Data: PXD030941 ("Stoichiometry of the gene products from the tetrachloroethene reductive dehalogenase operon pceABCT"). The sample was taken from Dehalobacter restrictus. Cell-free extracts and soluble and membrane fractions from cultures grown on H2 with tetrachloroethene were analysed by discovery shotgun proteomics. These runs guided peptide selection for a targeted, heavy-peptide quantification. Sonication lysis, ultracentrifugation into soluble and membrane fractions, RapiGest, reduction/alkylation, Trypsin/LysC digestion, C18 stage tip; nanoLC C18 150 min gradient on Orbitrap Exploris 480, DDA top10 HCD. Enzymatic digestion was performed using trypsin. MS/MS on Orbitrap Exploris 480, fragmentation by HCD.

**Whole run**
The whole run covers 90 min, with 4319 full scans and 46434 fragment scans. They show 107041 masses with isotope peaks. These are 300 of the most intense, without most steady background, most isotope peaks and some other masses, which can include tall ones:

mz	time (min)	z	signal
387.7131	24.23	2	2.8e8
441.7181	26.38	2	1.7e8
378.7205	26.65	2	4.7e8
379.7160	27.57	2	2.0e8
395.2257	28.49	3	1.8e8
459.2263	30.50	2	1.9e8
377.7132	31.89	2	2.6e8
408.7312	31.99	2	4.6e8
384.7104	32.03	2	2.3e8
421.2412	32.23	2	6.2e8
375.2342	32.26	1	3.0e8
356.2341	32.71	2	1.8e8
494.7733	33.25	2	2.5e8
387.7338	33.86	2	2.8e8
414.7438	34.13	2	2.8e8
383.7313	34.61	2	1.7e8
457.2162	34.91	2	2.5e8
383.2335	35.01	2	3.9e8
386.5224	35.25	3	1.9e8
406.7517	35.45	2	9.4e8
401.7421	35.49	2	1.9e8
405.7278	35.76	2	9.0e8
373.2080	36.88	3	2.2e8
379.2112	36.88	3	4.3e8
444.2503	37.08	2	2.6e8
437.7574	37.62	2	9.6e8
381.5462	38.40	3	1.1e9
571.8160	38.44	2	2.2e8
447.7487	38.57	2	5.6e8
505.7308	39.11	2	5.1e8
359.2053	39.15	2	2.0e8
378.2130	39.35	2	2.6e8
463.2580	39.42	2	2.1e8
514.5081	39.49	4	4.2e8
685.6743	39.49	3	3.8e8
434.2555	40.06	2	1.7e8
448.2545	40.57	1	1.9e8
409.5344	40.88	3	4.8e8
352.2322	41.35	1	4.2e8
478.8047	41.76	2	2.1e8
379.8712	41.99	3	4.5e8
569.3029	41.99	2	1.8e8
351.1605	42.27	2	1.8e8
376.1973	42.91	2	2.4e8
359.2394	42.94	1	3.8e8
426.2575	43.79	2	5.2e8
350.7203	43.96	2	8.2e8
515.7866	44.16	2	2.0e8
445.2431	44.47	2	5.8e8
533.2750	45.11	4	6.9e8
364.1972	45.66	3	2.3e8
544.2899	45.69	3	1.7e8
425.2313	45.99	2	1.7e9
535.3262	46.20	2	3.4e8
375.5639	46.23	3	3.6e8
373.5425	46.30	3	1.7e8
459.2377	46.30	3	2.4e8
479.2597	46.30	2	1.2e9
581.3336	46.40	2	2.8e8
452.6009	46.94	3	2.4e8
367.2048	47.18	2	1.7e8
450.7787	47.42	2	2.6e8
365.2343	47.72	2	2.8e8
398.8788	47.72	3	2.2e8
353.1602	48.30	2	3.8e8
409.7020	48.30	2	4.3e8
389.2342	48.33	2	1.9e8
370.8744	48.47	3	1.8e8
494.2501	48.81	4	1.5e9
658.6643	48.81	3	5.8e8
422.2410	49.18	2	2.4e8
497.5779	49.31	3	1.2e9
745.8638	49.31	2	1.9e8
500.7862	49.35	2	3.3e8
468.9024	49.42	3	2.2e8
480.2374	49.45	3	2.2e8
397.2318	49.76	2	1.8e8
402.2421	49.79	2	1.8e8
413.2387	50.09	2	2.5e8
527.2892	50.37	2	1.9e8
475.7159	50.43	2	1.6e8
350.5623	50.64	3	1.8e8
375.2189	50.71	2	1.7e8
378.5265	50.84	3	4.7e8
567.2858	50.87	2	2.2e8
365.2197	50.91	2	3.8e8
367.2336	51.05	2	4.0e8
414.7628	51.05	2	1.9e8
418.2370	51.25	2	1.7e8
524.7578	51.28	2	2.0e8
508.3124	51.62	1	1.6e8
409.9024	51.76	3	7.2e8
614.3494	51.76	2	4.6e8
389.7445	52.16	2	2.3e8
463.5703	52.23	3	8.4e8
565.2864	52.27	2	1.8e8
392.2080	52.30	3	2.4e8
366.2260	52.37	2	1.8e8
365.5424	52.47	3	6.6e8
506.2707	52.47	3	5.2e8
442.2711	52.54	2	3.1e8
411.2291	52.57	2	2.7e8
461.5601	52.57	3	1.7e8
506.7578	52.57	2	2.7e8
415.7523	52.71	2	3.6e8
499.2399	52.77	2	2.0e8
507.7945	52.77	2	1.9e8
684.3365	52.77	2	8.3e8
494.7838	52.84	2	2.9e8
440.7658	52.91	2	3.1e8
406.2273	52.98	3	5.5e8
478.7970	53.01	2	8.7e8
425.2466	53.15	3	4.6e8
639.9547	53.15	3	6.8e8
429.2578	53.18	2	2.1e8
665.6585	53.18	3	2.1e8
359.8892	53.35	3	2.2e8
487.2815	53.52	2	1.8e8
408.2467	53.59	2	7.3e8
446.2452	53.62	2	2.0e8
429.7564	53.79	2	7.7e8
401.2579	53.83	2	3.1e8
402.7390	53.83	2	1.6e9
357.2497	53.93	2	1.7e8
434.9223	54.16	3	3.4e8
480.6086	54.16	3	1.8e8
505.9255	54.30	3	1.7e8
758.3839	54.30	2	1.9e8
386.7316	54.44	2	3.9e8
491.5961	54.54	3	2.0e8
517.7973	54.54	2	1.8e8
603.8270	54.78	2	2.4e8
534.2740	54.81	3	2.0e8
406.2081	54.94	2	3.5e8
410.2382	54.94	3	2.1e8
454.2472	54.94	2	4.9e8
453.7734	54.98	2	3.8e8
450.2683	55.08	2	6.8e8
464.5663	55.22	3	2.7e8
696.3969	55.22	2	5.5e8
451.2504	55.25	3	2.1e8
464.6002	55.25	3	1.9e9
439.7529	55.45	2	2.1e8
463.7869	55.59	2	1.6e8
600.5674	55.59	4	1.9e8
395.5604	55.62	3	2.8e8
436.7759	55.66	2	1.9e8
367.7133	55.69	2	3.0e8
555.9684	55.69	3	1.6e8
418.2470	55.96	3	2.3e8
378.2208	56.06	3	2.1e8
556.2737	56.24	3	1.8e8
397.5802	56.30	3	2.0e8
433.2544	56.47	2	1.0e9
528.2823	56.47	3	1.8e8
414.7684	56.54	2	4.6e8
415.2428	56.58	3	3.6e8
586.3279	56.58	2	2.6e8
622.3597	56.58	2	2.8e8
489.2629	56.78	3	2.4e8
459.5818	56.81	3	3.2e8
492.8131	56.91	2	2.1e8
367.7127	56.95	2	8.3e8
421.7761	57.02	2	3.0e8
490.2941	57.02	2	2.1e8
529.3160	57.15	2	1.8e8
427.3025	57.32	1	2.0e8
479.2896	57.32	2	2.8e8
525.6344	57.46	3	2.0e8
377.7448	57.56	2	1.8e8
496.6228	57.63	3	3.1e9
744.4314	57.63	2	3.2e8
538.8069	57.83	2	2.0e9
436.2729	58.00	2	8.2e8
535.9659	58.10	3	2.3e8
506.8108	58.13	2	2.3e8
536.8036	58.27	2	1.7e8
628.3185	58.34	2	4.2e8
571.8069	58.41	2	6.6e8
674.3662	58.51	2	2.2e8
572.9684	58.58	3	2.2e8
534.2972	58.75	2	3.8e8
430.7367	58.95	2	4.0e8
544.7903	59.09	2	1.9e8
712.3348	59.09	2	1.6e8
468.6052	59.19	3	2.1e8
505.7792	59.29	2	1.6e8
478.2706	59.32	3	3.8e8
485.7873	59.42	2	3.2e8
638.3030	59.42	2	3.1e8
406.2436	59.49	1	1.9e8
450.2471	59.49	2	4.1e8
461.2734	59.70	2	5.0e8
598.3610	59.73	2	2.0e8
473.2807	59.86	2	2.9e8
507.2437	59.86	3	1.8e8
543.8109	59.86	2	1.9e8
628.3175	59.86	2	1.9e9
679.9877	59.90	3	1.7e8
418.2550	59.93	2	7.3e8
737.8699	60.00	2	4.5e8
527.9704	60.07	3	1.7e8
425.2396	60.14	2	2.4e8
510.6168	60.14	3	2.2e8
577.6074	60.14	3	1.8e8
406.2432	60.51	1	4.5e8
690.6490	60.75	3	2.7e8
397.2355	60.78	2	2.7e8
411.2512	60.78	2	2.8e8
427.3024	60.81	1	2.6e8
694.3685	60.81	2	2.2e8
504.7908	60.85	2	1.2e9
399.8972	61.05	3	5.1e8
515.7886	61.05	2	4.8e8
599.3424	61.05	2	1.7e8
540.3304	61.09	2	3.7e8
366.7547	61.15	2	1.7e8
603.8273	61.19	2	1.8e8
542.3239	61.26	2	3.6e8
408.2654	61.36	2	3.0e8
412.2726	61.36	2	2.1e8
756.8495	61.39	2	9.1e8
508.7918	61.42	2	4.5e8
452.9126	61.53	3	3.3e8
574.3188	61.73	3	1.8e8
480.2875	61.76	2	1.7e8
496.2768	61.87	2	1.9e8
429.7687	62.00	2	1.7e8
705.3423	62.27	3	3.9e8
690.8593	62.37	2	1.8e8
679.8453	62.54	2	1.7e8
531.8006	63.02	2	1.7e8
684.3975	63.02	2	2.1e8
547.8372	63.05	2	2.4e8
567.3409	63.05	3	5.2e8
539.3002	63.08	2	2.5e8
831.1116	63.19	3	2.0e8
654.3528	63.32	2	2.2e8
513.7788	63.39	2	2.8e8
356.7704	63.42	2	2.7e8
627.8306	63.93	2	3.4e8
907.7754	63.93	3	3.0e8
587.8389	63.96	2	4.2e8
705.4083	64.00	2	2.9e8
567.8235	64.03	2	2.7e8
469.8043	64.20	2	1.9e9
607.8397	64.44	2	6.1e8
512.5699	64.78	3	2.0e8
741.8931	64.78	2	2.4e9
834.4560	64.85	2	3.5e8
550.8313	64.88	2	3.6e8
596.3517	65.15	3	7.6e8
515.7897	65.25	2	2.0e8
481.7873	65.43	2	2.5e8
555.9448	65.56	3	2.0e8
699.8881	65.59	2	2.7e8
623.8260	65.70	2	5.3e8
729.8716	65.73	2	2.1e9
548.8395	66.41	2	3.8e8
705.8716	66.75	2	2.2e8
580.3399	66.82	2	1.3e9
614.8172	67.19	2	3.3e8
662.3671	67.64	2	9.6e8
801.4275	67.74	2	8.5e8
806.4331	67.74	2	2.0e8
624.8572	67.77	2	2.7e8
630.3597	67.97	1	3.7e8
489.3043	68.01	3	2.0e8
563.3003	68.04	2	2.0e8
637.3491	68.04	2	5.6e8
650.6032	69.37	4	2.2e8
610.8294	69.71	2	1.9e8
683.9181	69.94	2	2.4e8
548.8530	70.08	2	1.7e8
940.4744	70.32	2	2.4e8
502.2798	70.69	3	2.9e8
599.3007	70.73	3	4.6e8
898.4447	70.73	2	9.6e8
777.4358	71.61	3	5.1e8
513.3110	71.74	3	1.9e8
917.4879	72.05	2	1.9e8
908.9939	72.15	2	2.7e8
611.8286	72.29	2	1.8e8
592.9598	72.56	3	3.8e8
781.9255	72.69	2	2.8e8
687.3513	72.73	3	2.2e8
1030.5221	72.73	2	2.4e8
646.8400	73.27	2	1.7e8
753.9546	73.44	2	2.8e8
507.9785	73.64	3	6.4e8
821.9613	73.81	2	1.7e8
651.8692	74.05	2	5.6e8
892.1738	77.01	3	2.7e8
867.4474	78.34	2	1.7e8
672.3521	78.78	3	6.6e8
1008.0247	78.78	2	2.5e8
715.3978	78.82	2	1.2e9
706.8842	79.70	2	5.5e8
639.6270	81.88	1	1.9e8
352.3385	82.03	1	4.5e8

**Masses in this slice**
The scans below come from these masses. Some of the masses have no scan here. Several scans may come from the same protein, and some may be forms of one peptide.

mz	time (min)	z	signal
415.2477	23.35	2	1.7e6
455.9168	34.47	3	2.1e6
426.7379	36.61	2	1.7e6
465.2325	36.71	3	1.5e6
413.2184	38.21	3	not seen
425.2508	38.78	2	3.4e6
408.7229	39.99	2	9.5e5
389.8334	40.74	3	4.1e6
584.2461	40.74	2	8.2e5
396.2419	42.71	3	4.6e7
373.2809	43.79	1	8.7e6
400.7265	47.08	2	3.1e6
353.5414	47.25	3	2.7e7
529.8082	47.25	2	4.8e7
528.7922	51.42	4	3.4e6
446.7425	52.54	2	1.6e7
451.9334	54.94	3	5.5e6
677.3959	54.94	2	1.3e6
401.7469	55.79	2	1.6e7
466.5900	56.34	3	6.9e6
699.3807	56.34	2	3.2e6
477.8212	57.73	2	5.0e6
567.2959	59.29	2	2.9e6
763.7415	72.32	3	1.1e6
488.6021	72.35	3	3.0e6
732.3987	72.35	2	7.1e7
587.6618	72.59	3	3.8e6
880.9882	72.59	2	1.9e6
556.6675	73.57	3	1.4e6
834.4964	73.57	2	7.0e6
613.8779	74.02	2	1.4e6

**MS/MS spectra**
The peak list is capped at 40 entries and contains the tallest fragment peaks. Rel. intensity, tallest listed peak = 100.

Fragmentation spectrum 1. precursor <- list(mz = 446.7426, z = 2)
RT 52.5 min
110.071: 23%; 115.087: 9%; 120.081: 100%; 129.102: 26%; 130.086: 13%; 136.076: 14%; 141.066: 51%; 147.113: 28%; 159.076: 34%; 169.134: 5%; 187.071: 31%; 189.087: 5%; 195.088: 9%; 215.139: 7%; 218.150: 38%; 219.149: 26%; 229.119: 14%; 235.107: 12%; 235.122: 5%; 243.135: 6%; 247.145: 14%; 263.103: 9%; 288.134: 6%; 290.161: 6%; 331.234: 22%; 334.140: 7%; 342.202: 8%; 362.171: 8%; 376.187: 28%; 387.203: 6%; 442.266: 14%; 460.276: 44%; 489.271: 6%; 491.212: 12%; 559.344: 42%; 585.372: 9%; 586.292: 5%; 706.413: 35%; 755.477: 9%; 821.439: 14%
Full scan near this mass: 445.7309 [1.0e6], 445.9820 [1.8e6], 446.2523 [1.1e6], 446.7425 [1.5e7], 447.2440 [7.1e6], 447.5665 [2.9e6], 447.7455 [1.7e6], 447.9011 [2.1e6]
Fragment matches: 120.08 is imm. F, 460.28 is y4, 559.34 is y5, 218.15 is y2, 706.41 is y6, 159.08 is a2, 187.07 is b2, 376.19 is int(FVE), 147.11 is y1, 219.15 is int(FV-CO), 129.10 is y1-H2O, 331.23 is y3, 442.27 is y4-H2O, 229.12 is int(VE), 821.44 is y7, 247.15 is int(FV), 130.09 is y1-NH3, 491.21 is int(DFVE), 235.11 is int(DF-CO), 263.10 is int(DF), 342.20 is int(VEI), 362.17 is int(DFV), 215.14 is int(EI-CO), 334.14 is b3, 243.14 is int(EI), 489.27 is int(FVEI)
Top hit: ADFVEIAK, probability 99%

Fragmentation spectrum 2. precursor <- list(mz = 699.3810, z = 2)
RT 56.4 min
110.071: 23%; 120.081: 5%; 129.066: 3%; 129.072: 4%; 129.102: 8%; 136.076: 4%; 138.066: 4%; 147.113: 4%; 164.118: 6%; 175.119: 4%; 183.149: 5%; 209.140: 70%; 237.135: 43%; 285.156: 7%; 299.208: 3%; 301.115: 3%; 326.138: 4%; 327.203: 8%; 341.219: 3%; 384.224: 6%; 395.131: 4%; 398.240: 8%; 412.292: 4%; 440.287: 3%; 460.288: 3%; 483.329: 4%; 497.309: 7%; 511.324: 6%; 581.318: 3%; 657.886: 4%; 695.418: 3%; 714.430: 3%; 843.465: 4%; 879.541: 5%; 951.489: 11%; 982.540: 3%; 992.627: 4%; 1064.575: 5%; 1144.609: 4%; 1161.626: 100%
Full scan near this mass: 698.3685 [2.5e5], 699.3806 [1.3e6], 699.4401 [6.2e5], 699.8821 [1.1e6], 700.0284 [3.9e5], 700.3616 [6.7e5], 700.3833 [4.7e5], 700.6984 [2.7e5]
Fragment matches: 1161.63 is y11, 209.14 is a2, 237.14 is b2, 110.07 is imm. H, 951.49 is y9, 120.08 is imm. F, 1064.58 is y10, 175.12 is y1, 1144.61 is y11-NH3, 581.32 is y11++, 460.29 is y4
Top hit: HVPLGGTFELTAR, probability 90%

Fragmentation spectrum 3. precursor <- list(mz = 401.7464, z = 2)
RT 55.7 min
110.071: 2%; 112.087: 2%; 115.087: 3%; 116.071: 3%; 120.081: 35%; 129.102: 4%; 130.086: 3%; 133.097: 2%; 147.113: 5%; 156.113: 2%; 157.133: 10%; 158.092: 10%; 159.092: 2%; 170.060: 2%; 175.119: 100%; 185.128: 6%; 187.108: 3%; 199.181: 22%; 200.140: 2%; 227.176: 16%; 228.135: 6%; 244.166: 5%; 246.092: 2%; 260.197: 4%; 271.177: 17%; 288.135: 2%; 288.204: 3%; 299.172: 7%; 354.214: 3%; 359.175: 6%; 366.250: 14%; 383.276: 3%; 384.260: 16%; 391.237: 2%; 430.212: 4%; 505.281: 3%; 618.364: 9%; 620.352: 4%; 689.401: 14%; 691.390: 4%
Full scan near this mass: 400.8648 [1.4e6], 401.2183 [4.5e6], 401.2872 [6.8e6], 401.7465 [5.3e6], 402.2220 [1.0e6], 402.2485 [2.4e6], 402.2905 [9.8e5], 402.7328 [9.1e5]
Fragment matches: 689.40 is y6, 157.13 is a2, 618.36 is y5, 185.13 is b2, 147.11 is y1, 260.20 is y2, 129.10 is y1-H2O, 505.28 is y4, 130.09 is y1-NH3, 391.24 is y3
Top hit: IALNMIK, probability 98%

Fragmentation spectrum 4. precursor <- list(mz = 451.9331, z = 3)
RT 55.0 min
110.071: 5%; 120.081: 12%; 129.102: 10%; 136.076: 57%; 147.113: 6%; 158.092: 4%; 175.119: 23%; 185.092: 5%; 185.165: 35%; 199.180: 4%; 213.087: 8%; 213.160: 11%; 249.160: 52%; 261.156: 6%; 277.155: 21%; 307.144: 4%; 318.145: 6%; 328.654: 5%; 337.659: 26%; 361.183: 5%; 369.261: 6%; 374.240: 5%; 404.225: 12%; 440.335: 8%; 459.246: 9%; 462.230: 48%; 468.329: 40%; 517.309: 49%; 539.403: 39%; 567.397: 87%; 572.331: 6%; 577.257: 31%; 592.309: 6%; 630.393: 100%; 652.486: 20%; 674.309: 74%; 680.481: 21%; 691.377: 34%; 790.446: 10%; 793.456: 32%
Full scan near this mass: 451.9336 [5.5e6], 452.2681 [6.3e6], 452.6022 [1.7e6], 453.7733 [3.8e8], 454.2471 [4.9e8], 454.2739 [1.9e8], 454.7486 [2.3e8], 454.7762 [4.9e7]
Fragment matches: 567.40 is b5, 674.31 is y6, 517.31 is b10-NH3++, 462.23 is y4, 468.33 is b4, 539.40 is a5, 185.17 is int(IV-CO), 577.26 is y5, 337.66 is y6++, 175.12 is y1, 680.48 is b6, 652.49 is a6, 213.16 is int(IV), 213.09 is int(PD), 440.34 is a4, 369.26 is b3, 328.65 is y6-H2O++, 185.09 is int(PD-CO), 361.18 is y3, 158.09 is y1-NH3
Top hit: RIVVVLPDTGER, probability 99%

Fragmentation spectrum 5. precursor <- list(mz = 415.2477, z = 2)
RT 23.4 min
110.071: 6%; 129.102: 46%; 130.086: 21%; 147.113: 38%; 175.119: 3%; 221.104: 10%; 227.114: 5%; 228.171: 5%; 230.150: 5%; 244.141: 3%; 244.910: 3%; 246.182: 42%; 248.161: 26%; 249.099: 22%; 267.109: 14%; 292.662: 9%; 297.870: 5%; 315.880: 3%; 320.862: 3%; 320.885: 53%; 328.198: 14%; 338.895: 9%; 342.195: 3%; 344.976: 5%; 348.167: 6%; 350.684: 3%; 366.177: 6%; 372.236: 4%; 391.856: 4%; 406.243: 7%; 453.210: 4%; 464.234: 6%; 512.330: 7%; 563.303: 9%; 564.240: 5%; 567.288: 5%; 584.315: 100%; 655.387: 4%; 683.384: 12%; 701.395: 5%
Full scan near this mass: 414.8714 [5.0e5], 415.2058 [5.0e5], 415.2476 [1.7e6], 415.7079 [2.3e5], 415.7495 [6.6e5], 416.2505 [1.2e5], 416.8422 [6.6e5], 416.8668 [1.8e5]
Fragment matches: 584.32 is b5, 129.10 is y1-H2O, 246.18 is y2, 147.11 is y1, 130.09 is y1-NH3, 683.38 is b6, 292.66 is b5++, 406.24 is parent-H2O++, 567.29 is b5-NH3, 228.17 is y2-H2O, 227.11 is b2-NH3, 372.24 is b3, 655.39 is a6, 244.14 is b2, 342.20 is b6++
Top hit: SRKPDVK, probability 65% or anything else, probability 35%

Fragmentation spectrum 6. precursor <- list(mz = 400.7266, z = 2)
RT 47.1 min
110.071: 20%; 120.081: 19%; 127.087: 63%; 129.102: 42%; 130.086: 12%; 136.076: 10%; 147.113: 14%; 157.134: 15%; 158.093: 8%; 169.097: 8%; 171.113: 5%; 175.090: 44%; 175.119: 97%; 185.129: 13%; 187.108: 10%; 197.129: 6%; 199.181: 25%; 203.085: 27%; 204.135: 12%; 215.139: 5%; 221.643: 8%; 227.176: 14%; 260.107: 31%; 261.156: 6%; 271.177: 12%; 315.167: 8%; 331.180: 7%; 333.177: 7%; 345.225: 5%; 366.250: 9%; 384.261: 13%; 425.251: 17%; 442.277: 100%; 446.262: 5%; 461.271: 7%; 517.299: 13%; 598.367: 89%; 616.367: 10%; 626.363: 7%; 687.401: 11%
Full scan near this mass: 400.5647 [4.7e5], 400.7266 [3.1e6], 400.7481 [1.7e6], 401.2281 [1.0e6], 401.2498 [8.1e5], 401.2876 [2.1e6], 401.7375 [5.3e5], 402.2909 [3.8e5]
Fragment matches: 442.28 is y4, 175.12 is y1, 598.37 is y6, 175.09 is a2, 260.11 is b3, 203.09 is b2, 425.25 is y4-NH3, 271.18 is y5++, 221.64 is y4++, 158.09 is y1-NH3, 169.10 is int(PA), 197.13 is int(VP), 171.11 is int(AV), 345.23 is y3
Top hit: AMGVPAVR, probability 99%
Another precursor seems to contribute: IAVAIEGK [z=2] - 147.11 is y1, 185.13 is b2, 204.14 is y2, 333.18 is y3, 446.26 is y4, 517.30 is y5, 616.37 is y6, 687.40 is y7

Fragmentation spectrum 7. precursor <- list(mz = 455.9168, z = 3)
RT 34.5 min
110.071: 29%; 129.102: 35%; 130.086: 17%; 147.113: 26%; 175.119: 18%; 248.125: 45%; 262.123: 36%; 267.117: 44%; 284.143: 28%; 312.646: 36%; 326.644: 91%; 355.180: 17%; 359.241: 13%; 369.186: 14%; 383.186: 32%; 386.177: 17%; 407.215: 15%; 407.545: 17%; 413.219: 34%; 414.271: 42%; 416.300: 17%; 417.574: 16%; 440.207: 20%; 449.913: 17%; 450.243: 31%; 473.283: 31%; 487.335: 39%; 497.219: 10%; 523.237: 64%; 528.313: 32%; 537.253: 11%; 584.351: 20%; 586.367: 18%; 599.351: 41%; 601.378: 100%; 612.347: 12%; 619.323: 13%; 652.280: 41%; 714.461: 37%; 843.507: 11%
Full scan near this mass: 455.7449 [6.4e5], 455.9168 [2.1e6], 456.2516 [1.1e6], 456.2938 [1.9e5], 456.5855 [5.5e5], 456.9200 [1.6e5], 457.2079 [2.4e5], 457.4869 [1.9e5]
Fragment matches: 601.38 is y5, 326.64 is b5++, 523.24 is b4, 652.28 is b5, 487.34 is y4, 714.46 is y6, 262.12 is b4++, 129.10 is y1-H2O, 383.19 is b6++, 450.24 is parent-NH3+++, 110.07 is imm. H, 147.11 is y1, 584.35 is y5-NH3, 440.21 is b7++, 386.18 is b3, 416.30 is y3, 130.09 is y1-NH3, 449.91 is parent-H2O+++, 417.57 is y10+++, 843.51 is y7, 537.25 is int(NRHE)
Top hit: DNRHELNALRK, probability 99%

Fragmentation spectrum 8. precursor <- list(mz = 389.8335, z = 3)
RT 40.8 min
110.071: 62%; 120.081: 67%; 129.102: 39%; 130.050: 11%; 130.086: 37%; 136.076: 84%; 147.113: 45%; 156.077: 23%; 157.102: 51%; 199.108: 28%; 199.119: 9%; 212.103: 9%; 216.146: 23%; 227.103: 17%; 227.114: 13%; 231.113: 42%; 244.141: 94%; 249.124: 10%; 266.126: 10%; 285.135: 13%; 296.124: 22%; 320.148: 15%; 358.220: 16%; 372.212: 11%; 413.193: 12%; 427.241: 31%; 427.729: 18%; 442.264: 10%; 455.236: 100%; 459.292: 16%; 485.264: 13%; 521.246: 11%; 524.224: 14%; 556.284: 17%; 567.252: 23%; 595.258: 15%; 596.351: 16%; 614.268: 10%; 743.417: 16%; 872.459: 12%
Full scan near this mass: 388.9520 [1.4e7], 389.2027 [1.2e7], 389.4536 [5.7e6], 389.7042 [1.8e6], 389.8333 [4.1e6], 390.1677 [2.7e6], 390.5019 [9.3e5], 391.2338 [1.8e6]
Fragment matches: 136.08 is imm. Y, 120.08 is imm. F, 110.07 is imm. H, 156.08 is y1, 227.11 is y2, 249.12 is a2, 614.27 is y5
Top hit: EFYNSHYAH, probability 45% or anything else, probability 55%

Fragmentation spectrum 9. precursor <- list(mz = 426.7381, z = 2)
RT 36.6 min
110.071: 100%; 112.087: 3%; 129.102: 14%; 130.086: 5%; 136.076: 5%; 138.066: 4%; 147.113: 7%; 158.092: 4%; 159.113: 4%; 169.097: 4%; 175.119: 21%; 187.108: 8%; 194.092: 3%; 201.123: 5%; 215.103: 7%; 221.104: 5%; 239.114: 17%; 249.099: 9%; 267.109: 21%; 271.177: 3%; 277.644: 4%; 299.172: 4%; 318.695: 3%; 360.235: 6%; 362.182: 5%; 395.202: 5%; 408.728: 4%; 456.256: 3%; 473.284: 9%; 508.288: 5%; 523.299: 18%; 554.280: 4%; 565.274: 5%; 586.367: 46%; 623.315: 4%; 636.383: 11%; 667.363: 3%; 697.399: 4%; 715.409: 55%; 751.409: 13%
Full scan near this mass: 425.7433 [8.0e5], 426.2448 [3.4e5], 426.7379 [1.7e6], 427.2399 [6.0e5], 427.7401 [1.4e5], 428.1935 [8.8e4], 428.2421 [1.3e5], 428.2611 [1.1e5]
Fragment matches: 110.07 is imm. H, 715.41 is y6, 586.37 is y5, 175.12 is y1, 267.11 is b2, 239.11 is a2, 249.10 is b2-H2O, 473.28 is y4, 565.27 is b5, 362.18 is b3-H2O, 158.09 is y1-NH3, 697.40 is y6-H2O, 299.17 is int(LNA), 271.18 is y2-NH3, 456.26 is y4-NH3, 112.09 is imm. R-NH3
Top hit: HELNALR, probability 99%

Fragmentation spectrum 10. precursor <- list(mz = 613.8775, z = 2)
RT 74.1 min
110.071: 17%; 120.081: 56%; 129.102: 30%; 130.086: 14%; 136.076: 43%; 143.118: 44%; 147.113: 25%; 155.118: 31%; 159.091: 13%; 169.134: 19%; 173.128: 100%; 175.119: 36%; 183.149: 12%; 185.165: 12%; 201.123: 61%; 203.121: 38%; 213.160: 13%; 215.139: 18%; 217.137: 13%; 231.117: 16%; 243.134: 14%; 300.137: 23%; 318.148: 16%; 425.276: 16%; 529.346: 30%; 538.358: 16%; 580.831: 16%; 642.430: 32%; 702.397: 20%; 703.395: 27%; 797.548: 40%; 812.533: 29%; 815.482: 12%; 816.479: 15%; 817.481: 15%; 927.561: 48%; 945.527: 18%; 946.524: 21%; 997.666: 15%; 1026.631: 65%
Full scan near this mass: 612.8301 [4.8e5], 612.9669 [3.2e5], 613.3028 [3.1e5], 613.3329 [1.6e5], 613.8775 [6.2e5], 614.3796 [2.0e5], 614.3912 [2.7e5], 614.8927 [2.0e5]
Fragment matches: 173.13 is a2, 1026.63 is y10, 201.12 is b2, 927.56 is y9, 175.12 is y1, 642.43 is y6, 529.35 is y5, 812.53 is y8
Top hit: TVVDGLIAVLAR, probability 99%

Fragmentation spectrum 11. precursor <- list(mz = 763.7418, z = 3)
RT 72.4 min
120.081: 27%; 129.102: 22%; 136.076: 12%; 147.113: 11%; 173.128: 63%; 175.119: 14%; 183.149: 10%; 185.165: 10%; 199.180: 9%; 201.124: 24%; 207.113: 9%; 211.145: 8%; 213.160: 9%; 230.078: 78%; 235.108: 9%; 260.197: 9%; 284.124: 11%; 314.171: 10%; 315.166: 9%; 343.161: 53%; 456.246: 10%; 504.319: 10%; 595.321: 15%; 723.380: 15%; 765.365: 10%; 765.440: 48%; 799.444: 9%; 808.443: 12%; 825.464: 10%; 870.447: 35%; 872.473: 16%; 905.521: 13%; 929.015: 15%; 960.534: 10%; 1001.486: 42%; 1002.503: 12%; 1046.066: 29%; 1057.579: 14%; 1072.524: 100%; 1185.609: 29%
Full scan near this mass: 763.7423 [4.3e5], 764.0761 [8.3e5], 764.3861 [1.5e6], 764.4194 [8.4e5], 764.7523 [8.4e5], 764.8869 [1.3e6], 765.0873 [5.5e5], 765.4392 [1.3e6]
Fragment matches: 120.08 is imm. F, 929.02 is y19-H2O++, 175.12 is y1, 905.52 is y9, 284.12 is b3-H2O
Top hit: DSVIIEPTSGNTGIGLAFVTAAR, probability 30% or anything else, probability 70%
Another precursor seems to contribute: DNLIAMFQGTVYR [z=2] - 230.08 is b2, 343.16 is b3, 456.25 is b4, 595.32 is y5, 723.38 is y6, 870.45 is y7, 1001.49 is y8, 1072.52 is y9, 1185.61 is y10

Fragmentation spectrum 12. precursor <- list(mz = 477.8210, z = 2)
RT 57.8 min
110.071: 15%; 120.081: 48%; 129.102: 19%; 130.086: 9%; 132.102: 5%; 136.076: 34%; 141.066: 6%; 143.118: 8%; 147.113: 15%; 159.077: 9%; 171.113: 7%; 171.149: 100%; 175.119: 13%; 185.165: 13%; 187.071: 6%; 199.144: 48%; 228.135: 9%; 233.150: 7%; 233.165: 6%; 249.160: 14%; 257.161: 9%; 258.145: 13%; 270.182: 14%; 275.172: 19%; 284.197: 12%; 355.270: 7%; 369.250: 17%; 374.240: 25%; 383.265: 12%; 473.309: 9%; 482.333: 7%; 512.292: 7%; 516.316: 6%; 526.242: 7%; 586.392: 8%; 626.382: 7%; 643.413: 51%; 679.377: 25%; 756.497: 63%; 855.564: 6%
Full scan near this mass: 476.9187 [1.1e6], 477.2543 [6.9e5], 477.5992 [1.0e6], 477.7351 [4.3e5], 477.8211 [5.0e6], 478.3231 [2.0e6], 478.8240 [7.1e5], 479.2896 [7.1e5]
Fragment matches: 171.15 is a2, 756.50 is y7, 643.41 is y6, 199.14 is b2, 374.24 is y3, 129.10 is y1-H2O, 275.17 is y2, 369.25 is b4, 147.11 is y1, 270.18 is int(VIG), 258.15 is y2-NH3, 383.27 is int(VIGL), 284.20 is int(IGL), 473.31 is y4, 228.14 is int(VQ), 257.16 is y2-H2O, 130.09 is y1-NH3, 143.12 is int(IG-CO), 586.39 is y5, 482.33 is b5, 171.11 is int(IG), 626.38 is y6-NH3, 855.56 is y8
Top hit: VVIGLVVQK, probability 99%

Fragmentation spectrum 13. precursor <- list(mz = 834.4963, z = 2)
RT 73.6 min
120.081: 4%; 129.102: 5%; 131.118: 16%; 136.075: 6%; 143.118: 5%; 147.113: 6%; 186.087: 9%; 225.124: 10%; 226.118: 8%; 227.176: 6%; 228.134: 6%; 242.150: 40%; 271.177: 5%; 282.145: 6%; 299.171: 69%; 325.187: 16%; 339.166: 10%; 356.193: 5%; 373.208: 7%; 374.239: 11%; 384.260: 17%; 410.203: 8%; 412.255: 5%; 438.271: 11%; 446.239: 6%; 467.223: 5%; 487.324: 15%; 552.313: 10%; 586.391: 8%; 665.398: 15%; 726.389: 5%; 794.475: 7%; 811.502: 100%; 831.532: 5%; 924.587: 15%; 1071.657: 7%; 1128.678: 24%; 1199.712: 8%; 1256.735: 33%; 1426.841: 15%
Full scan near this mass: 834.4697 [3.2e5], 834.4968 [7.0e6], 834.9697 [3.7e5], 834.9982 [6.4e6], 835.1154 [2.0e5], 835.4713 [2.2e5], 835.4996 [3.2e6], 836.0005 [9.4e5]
Fragment matches: 811.50 is y7, 299.17 is b3, 242.15 is b2, 1256.74 is y12, 1128.68 is y10, 384.26 is a4, 325.19 is int(PQV), 924.59 is y8, 1426.84 is y14, 665.40 is int(PQVLNL), 487.32 is y4, 374.24 is y3, 438.27 is int(IPQV), 552.31 is int(PQVLN), 225.12 is b2-NH3, 186.09 is int(QG), 586.39 is y5, 226.12 is int(PQ), 1199.71 is y11, 794.48 is y7-NH3, 1071.66 is y9, 228.13 is int(QV), 147.11 is y1, 282.15 is b3-NH3, 129.10 is y1-H2O, 412.26 is b4, 726.39 is b8-H2O, 271.18 is a3, 356.19 is int(QGIG), 120.08 is imm. F
Top hit: IQGIGAGFIPQVLNLK, probability 99%

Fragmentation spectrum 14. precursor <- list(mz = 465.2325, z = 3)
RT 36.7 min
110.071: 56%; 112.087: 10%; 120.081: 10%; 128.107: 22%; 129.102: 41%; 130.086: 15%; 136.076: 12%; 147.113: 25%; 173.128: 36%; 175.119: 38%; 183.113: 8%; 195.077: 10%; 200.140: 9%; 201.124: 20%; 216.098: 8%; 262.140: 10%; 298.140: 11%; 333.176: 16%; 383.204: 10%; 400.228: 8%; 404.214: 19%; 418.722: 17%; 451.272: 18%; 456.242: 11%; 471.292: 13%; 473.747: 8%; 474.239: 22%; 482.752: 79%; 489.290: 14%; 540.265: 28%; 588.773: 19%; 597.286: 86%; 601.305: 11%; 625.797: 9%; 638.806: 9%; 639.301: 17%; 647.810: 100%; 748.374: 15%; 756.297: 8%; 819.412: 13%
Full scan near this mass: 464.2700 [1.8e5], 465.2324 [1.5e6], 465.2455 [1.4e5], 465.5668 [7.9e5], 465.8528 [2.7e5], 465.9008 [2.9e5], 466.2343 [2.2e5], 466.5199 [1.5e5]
Fragment matches: 647.81 is y11++, 597.29 is y10++, 482.75 is y8++, 175.12 is y1, 173.13 is a2, 540.27 is y9++, 474.24 is y8-NH3++, 201.12 is b2, 588.77 is y10-NH3++, 639.30 is y11-NH3++, 418.72 is y7++, 748.37 is y6-NH3, 489.29 is y4, 819.41 is y7-NH3, 601.31 is y5-NH3, 298.14 is b3-NH3, 112.09 is imm. R-NH3, 383.20 is y6++, 120.08 is imm. F, 638.81 is y11-H2O++, 183.11 is b2-H2O, 473.75 is y8-H2O++, 216.10 is int(TN)
Top hit: VTNDQAFETGRR, probability 99%

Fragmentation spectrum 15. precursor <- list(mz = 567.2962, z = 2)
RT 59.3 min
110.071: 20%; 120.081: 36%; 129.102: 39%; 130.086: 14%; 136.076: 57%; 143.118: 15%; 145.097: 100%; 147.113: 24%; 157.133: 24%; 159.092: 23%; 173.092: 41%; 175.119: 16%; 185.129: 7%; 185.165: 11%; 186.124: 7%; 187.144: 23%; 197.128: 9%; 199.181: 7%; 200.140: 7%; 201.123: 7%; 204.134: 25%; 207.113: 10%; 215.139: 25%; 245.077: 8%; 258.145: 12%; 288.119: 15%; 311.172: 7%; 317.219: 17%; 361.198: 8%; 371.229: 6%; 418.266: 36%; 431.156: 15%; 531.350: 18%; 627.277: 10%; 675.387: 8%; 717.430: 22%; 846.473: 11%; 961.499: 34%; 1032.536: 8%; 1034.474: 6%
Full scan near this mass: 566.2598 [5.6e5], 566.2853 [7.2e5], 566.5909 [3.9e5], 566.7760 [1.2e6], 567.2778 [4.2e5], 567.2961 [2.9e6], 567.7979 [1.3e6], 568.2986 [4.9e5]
Fragment matches: 145.10 is a2, 173.09 is b2, 129.10 is y1-H2O, 418.27 is y4, 961.50 is y8, 204.13 is y2, 215.14 is int(IT), 147.11 is y1, 187.14 is int(IT-CO), 159.09 is imm. W, 717.43 is y6, 531.35 is y5, 317.22 is y3, 431.16 is int(N(deam)EW), 288.12 is b3, 130.09 is y1-NH3, 846.47 is y7, 197.13 is int(IT-H2O), 245.08 is int(N(deam)E), 1032.54 is y9, 186.12 is y2-H2O
Top hit: TAN(deam)EWITLGK, probability 99%

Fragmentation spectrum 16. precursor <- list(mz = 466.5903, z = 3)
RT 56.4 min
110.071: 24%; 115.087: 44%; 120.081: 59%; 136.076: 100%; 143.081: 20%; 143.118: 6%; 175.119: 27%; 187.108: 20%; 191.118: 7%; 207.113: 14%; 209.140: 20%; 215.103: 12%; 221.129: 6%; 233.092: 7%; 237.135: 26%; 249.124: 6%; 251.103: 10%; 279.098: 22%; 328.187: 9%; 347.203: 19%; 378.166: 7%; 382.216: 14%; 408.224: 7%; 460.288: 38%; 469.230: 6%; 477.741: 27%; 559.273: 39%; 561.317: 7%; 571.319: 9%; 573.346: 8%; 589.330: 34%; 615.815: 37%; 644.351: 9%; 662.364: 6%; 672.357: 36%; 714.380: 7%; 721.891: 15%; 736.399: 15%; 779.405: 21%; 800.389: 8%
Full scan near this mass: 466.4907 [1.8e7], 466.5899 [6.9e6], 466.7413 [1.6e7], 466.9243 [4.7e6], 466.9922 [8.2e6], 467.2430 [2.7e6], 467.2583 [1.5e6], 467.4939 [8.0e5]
The same neutral mass as scan 2, in a different charge state and at about the same time. The peaks in common include that scan's b2, y1 and y4.
Fragment matches: 120.08 is imm. F, 460.29 is y4, 589.33 is y5, 175.12 is y1, 237.14 is b2, 110.07 is imm. H, 209.14 is a2, 347.20 is y3, 736.40 is y6, 644.35 is b7-H2O, 571.32 is y5-H2O, 378.17 is int(TFE), 561.32 is b6, 662.36 is b7
Top hit: HVPLGGTFELTAR, probability 99%

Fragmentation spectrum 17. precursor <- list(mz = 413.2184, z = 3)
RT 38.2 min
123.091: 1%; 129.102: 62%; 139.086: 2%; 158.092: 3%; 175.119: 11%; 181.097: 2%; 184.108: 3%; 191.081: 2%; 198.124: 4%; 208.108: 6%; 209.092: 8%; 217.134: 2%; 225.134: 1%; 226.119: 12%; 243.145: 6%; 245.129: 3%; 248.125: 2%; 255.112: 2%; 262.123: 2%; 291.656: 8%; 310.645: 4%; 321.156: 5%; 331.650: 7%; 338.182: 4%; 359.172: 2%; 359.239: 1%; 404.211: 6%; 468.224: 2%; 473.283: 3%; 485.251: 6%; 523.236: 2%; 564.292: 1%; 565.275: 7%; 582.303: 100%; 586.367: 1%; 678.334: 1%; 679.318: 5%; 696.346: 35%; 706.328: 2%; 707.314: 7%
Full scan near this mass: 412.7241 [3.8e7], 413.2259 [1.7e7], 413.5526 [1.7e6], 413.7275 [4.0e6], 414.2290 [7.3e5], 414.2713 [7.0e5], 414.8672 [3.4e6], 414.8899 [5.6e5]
Against scan 7, this peptide measures about 128.10 Da lighter. Shared peaks include that scan's b4 and b4++. Shifted by that mass: scan 7's y4 to 359.24 (y3 here), y5 to 473.28 (y4 here), y6 to 586.37 (y5 here).
Fragment matches: 175.12 is y1, 158.09 is y1-NH3, 473.28 is y4, 523.24 is b4, 262.12 is b4++, 586.37 is y5, 359.24 is y3
Top hit: DNRHELNALR, probability 90%

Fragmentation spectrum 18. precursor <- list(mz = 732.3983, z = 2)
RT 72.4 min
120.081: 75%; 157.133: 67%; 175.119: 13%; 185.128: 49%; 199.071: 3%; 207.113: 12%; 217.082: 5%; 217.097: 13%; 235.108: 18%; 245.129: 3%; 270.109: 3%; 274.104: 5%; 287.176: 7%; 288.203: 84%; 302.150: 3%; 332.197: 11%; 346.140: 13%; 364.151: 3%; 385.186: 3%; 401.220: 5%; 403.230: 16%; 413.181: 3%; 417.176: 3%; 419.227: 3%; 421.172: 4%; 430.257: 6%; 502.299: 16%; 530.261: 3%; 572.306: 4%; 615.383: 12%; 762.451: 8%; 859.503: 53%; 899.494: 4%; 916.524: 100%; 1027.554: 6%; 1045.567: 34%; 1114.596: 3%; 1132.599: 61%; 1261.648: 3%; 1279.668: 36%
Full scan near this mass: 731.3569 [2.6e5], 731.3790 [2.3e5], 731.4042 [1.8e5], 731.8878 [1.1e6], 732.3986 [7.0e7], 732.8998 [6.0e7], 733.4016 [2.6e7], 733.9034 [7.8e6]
Fragment matches: 916.52 is y8, 288.20 is y2, 120.08 is imm. F, 157.13 is a2, 1132.60 is y10, 859.50 is y7, 185.13 is b2, 1279.67 is y11, 1045.57 is y9, 235.11 is int(FS), 403.23 is y3, 502.30 is y4, 346.14 is int(FSE-H2O), 175.12 is y1, 217.10 is int(FS-H2O), 207.11 is int(FS-CO), 615.38 is y5, 332.20 is b3, 762.45 is y6, 1027.55 is y9-H2O, 430.26 is y7++, 274.10 is int(SEG), 401.22 is b4-H2O, 217.08 is int(SE), 899.49 is y8-NH3, 421.17 is int(FSEG), 572.31 is int(PFLVD), 302.15 is int(GPF), 1261.65 is y11-H2O, 364.15 is int(FSE), 419.23 is b4, 199.07 is int(SE-H2O), 530.26 is b5-H2O, 245.13 is int(PF), 1114.60 is y10-H2O
Top hit: AIFSEGPFLVDIR, probability 99%

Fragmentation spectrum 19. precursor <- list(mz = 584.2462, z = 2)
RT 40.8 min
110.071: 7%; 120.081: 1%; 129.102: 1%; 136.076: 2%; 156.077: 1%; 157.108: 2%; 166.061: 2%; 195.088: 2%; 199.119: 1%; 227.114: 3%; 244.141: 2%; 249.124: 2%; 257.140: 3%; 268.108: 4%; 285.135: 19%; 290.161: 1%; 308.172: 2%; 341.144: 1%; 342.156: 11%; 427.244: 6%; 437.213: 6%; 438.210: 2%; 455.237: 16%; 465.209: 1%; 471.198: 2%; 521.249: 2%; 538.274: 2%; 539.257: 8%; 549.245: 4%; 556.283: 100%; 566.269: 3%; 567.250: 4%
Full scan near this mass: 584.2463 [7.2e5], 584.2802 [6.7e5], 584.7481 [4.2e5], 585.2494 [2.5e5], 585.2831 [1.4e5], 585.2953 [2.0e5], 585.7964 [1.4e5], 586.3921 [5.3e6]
Fragment matches: none made
Top hit: no peptide assigned

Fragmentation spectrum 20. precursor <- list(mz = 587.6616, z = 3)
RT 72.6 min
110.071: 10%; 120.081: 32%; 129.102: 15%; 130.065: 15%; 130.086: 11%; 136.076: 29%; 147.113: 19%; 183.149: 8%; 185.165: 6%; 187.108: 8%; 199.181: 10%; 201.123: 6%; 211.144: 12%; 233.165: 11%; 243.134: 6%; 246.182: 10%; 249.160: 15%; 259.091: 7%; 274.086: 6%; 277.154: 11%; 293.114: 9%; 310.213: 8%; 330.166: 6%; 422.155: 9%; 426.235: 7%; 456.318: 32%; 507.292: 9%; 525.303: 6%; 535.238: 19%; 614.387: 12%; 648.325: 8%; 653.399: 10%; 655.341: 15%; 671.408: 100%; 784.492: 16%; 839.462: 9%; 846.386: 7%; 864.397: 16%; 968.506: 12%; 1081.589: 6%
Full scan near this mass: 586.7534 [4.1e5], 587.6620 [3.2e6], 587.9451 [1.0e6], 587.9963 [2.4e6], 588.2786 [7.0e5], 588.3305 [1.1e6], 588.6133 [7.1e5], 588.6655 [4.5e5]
Fragment matches: 671.41 is y7, 456.32 is y4, 136.08 is imm. Y, 147.11 is y1, 535.24 is b4, 864.40 is b7, 784.49 is y8, 129.10 is y1-H2O, 249.16 is a2, 614.39 is y6, 211.14 is int(PL), 130.09 is y1-NH3, 277.15 is b2, 653.40 is y7-H2O, 246.18 is y2, 422.16 is int(YEE), 293.11 is int(YE), 648.33 is b5, 310.21 is int(PLV), 183.15 is int(PL-CO), 846.39 is b7-H2O, 259.09 is int(EE), 330.17 is int(LTD), 243.13 is int(EL)
Top hit: IYEELTDLIGGTPLVK, probability 99%

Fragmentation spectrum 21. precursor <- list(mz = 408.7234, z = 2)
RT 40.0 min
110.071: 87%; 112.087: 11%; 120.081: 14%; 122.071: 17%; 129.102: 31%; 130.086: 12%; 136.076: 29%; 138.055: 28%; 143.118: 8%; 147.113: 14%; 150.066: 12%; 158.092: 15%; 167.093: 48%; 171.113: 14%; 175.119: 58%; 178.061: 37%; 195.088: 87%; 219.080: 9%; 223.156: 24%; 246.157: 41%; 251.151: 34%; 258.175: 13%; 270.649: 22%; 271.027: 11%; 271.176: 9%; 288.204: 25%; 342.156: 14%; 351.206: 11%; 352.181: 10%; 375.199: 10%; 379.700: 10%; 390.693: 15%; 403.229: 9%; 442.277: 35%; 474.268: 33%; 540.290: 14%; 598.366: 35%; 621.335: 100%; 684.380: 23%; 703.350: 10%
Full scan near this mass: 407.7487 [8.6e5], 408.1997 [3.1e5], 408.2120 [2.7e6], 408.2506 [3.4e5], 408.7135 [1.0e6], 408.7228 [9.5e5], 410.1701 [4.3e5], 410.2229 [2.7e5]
Compared with scan 6, the neutral mass is about 15.99 Da heavier. Recurring here: scan 6's y1, y4, y5++ and y6. Shifted by that mass: scan 6's b2 to 219.08.
Fragment matches: 175.12 is y1, 598.37 is y6, 442.28 is y4, 158.09 is y1-NH3, 112.09 is imm. R-NH3, 271.18 is y5++, 219.08 is b2
Top hit: AM(ox)GVPAVR, probability 99%

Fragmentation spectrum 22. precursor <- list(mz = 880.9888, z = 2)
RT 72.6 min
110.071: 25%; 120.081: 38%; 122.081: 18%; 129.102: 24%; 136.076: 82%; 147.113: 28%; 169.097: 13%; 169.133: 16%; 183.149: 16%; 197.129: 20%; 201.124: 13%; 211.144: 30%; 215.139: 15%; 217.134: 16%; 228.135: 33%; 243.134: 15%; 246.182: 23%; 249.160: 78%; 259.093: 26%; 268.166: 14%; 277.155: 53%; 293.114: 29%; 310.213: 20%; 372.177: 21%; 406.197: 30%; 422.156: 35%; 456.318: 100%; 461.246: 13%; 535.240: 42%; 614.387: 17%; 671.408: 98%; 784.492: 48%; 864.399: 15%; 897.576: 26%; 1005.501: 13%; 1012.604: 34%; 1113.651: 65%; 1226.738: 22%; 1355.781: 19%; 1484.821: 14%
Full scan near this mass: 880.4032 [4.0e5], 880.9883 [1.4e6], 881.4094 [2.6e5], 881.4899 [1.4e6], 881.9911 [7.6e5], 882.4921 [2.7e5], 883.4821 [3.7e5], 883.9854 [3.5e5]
Same neutral mass as scan 20, in a different charge state and at about the same time. Recurring here: scan 20's b4, b7, y1, y2, y4, y6, y7 and y8.
Fragment matches: 456.32 is y4, 671.41 is y7, 136.08 is imm. Y, 249.16 is a2, 1113.65 is y11, 277.16 is b2, 784.49 is y8, 535.24 is b4, 422.16 is int(YEE), 1012.60 is y10, 228.14 is int(IGG), 211.14 is int(PL), 406.20 is b3, 293.11 is int(YE), 147.11 is y1, 897.58 is y9, 259.09 is int(EE), 129.10 is y1-H2O, 246.18 is y2, 1226.74 is y12, 372.18 is int(EEL), 310.21 is int(PLV), 197.13 is int(LT-H2O), 1355.78 is y13, 614.39 is y6, 183.15 is int(PL-CO), 215.14 is int(LT), 864.40 is b7, 243.13 is int(EL), 1484.82 is y14
Top hit: IYEELTDLIGGTPLVK, probability 99%

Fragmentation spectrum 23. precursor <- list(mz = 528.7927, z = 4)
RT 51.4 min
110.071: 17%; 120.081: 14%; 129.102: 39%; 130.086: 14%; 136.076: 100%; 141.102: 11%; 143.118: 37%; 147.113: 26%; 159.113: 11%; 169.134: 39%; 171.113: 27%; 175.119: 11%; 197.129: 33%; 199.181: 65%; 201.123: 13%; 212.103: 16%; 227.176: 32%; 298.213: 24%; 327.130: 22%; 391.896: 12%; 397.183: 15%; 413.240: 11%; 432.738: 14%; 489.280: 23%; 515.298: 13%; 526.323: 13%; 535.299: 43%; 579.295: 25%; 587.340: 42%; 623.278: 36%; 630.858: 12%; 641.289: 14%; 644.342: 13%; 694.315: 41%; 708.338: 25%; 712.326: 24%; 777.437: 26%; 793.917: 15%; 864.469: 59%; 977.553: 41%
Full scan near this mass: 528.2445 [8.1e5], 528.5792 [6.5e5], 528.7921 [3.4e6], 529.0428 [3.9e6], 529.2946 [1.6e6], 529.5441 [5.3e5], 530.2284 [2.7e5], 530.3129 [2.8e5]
Fragment matches: 199.18 is a2, 864.47 is y9, 535.30 is y5, 587.34 is y12++, 977.55 is y10, 169.13 is int(PV-CO), 129.10 is y1-H2O, 143.12 is int(AV-CO), 197.13 is int(PV), 227.18 is b2, 171.11 is int(AV), 147.11 is y1, 777.44 is y8, 298.21 is b3, 489.28 is y10++, 327.13 is int(PND), 110.07 is imm. H, 212.10 is int(PN), 793.92 is y16++, 432.74 is y9++, 130.09 is y1-NH3, 526.32 is b5, 201.12 is int(LS), 391.90 is y12+++, 630.86 is y13++, 413.24 is int(IAVE)
Top hit: IIAVEPNDSPVLSGGKPGPHK, probability 99%
Another precursor seems to contribute: EERPEAYEWM(ox)VK [z=3] - 579.30 is y4, 641.29 is b5, 708.34 is y5, 712.33 is b6

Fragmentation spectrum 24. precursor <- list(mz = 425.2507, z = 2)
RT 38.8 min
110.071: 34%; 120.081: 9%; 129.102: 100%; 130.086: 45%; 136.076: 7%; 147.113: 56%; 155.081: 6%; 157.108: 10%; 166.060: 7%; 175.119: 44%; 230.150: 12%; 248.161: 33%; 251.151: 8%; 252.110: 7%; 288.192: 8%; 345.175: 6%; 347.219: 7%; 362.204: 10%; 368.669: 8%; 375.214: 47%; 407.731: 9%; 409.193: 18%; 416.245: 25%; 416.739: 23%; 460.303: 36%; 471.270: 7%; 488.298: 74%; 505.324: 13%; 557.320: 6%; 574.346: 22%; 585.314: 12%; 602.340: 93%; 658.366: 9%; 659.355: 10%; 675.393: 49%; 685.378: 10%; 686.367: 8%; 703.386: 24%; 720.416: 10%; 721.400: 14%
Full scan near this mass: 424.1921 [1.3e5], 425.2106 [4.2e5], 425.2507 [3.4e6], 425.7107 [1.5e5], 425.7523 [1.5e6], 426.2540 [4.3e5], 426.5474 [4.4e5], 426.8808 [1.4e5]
Fragment matches: 129.10 is y1-H2O, 602.34 is b5, 488.30 is b4, 147.11 is y1, 675.39 is a6, 375.21 is b3, 130.09 is y1-NH3, 460.30 is a4, 248.16 is y2, 416.25 is parent-H2O++, 703.39 is b6, 416.74 is parent-NH3++, 574.35 is a5, 230.15 is y2-H2O, 585.31 is b5-NH3, 362.20 is y3, 685.38 is b6-H2O, 120.08 is imm. F, 686.37 is b6-NH3, 471.27 is b4-NH3, 347.22 is a3, 345.18 is y3-NH3
Top hit: RFAINTK, probability 99%

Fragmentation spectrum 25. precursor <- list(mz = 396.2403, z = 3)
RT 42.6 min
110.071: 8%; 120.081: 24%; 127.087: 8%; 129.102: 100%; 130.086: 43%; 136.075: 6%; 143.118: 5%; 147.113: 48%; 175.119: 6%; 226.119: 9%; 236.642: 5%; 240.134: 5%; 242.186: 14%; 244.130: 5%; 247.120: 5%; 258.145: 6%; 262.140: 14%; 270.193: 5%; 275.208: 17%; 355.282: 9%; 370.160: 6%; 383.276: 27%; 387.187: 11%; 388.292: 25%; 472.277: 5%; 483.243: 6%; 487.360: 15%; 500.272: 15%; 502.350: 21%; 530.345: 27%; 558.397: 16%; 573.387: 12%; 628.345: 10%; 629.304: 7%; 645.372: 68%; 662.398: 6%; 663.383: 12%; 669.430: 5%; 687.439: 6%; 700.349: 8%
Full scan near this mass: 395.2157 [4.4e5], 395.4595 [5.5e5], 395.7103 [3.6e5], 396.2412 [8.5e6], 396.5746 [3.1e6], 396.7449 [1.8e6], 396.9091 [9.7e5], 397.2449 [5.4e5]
Fragment matches: 129.10 is y1-H2O, 147.11 is y1, 130.09 is y1-NH3, 388.29 is y3, 275.21 is y2, 558.40 is y5, 500.27 is b4, 487.36 is y4, 387.19 is b3, 700.35 is b6, 258.15 is b2, 687.44 is y6, 370.16 is b3-NH3, 483.24 is b4-NH3, 472.28 is a4, 669.43 is y6-H2O, 240.13 is b2-H2O
Top hit: KEEIEAVLKK, probability 99%

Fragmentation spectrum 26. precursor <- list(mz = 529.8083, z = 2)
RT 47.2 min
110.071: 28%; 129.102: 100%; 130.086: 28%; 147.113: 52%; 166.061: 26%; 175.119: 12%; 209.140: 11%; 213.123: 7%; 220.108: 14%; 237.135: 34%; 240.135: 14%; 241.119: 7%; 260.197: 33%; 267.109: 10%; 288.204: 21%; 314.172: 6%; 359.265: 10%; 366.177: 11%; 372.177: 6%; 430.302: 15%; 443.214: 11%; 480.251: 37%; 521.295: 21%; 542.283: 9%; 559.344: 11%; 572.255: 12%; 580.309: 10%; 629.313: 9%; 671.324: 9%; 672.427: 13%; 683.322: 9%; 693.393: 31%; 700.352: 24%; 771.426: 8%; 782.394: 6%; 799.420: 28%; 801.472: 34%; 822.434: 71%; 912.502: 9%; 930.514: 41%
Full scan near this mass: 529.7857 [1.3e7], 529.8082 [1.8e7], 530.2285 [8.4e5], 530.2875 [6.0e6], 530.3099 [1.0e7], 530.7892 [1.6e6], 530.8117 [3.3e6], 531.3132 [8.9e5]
Compared with scan 25, the neutral mass is about 128.10 Da lighter. The peaks in common include scan 25's b6 and y1. Shifted by that mass: that scan's y3 to 260.20 (y2 here), y4 to 359.27 (y3 here), y5 to 430.30 (y4 here), y6 to 559.34 (y5 here).
Fragment matches: 129.10 is y1-H2O, 147.11 is y1, 930.51 is y8, 801.47 is y7, 260.20 is y2, 799.42 is b7, 130.09 is y1-NH3, 700.35 is b6, 521.30 is parent-NH3++, 430.30 is y4, 240.14 is b2-H2O, 672.43 is y6, 443.21 is int(EIEA), 559.34 is y5, 359.27 is y3, 683.32 is b6-NH3, 912.50 is b8, 629.31 is b5, 771.43 is a7, 241.12 is b2-NH3, 372.18 is int(EEI), 782.39 is b7-NH3, 314.17 is int(IEA)
Top hit: KEEIEAVLK, probability 99%
Another precursor seems to contribute: VHELYEIR [z=2] - 175.12 is y1, 237.14 is b2, 288.20 is y2, 366.18 is b3, 580.31 is y4, 693.39 is y5, 822.43 is y6

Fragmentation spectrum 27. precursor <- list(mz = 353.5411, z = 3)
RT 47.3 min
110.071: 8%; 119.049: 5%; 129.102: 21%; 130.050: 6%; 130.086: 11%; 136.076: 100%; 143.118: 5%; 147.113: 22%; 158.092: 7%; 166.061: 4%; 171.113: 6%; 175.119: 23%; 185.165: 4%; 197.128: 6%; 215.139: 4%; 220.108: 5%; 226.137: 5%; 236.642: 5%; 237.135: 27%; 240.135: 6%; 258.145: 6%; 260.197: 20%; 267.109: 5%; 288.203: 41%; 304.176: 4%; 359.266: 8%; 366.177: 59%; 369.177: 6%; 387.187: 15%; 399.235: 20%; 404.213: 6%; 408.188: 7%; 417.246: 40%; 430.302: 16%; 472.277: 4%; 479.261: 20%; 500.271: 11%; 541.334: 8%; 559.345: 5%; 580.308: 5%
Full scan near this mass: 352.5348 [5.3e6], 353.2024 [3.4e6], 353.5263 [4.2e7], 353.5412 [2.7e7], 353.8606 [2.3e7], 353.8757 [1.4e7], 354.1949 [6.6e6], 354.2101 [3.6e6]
The same neutral mass as scan 26, at another charge and at about the same time. The peaks in common include that scan's y1, y2, y3, y4 and y5.
Fragment matches: 147.11 is y1, 129.10 is y1-H2O, 260.20 is y2, 430.30 is y4, 387.19 is b3, 130.09 is y1-NH3, 500.27 is b4, 541.33 is y5-H2O, 359.27 is y3, 240.14 is b2-H2O, 369.18 is b3-H2O, 258.15 is b2, 559.35 is y5, 472.28 is a4
Top hit: KEEIEAVLK, probability 99%
Another precursor seems to contribute: VHELYEIR [z=3] - 175.12 is y1, 237.14 is b2, 288.20 is y2, 366.18 is b3, 417.25 is y3, 479.26 is b4, 580.31 is y4

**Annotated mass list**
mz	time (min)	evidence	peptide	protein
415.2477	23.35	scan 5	SRKPDVK (uncertain)	cysK, if the peptide is right
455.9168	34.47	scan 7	DNRHELNALRK	Radical SAM protein (A0A857DHX4)
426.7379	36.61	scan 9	HELNALR	Radical SAM protein (A0A857DHX4)
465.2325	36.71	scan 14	VTNDQAFETGRR	cysK
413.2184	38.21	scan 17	DNRHELNALR	Radical SAM protein (A0A857DHX4)
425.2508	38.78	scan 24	RFAINTK	Radical SAM protein (A0A857DHX4)
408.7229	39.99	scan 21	AM(ox)GVPAVR	ilvB
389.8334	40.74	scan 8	EFYNSHYAH (only a guess)	ilvB, if the peptide is right
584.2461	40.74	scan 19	unknown	-
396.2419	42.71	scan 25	KEEIEAVLKK	ilvB
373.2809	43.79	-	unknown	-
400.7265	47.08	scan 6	AMGVPAVR	ilvB
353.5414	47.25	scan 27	KEEIEAVLK	ilvB
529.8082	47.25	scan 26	KEEIEAVLK	ilvB
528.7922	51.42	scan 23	IIAVEPNDSPVLSGGKPGPHK	cysK
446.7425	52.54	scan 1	ADFVEIAK	ilvB
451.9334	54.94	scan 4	RIVVVLPDTGER	cysK
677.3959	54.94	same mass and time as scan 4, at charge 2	RIVVVLPDTGER	cysK
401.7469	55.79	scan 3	IALNMIK	cysK
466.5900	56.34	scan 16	HVPLGGTFELTAR	Radical SAM protein (A0A857DHX4)
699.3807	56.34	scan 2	HVPLGGTFELTAR	Radical SAM protein (A0A857DHX4)
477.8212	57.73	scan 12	VVIGLVVQK	ATPase (A0A857DJD2)
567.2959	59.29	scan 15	TAN(deam)EWITLGK	Radical SAM protein (A0A857DHX4)
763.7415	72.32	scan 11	DSVIIEPTSGNTGIGLAFVTAAR (only a guess)	cysK, if the peptide is right
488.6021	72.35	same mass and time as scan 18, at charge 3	AIFSEGPFLVDIR	ilvB
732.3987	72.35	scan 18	AIFSEGPFLVDIR	ilvB
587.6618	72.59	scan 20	IYEELTDLIGGTPLVK	cysK
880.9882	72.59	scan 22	IYEELTDLIGGTPLVK	cysK
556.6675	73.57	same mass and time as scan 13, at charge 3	IQGIGAGFIPQVLNLK	cysK
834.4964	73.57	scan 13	IQGIGAGFIPQVLNLK	cysK
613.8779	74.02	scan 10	TVVDGLIAVLAR	ATPase (A0A857DJD2)

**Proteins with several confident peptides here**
- Scans 1, 6, 18, 21, 25, 26 and 27: 5 peptides of Acetolactate synthase (ilvB, A0A857DJ58). These scans cover residues 498-513 and 517-539 of its 563 residues. Scan 8 may belong here too.
- Scans 2, 7, 9, 15, 16, 17 and 24: 6 peptides of Radical SAM protein (GQ588_10040, A0A857DHX4). These scans cover residues 27-39, 64-73, 183-193 and 201-207 of its 375 residues.
- Scans 3, 4, 13, 14, 20, 22 and 23: 6 peptides of Cysteine synthase (cysK, A0A857DKT0). These scans cover residues 4-19, 48-54, 200-236, 244-255 and 288-299 of its 309 residues. Scans 5 and 11 may belong here too.
- Scans 10 and 12: 2 peptides of ATPase (GQ588_08775, A0A857DJD2). These scans cover residues 13-21 and 170-181 of its 713 residues.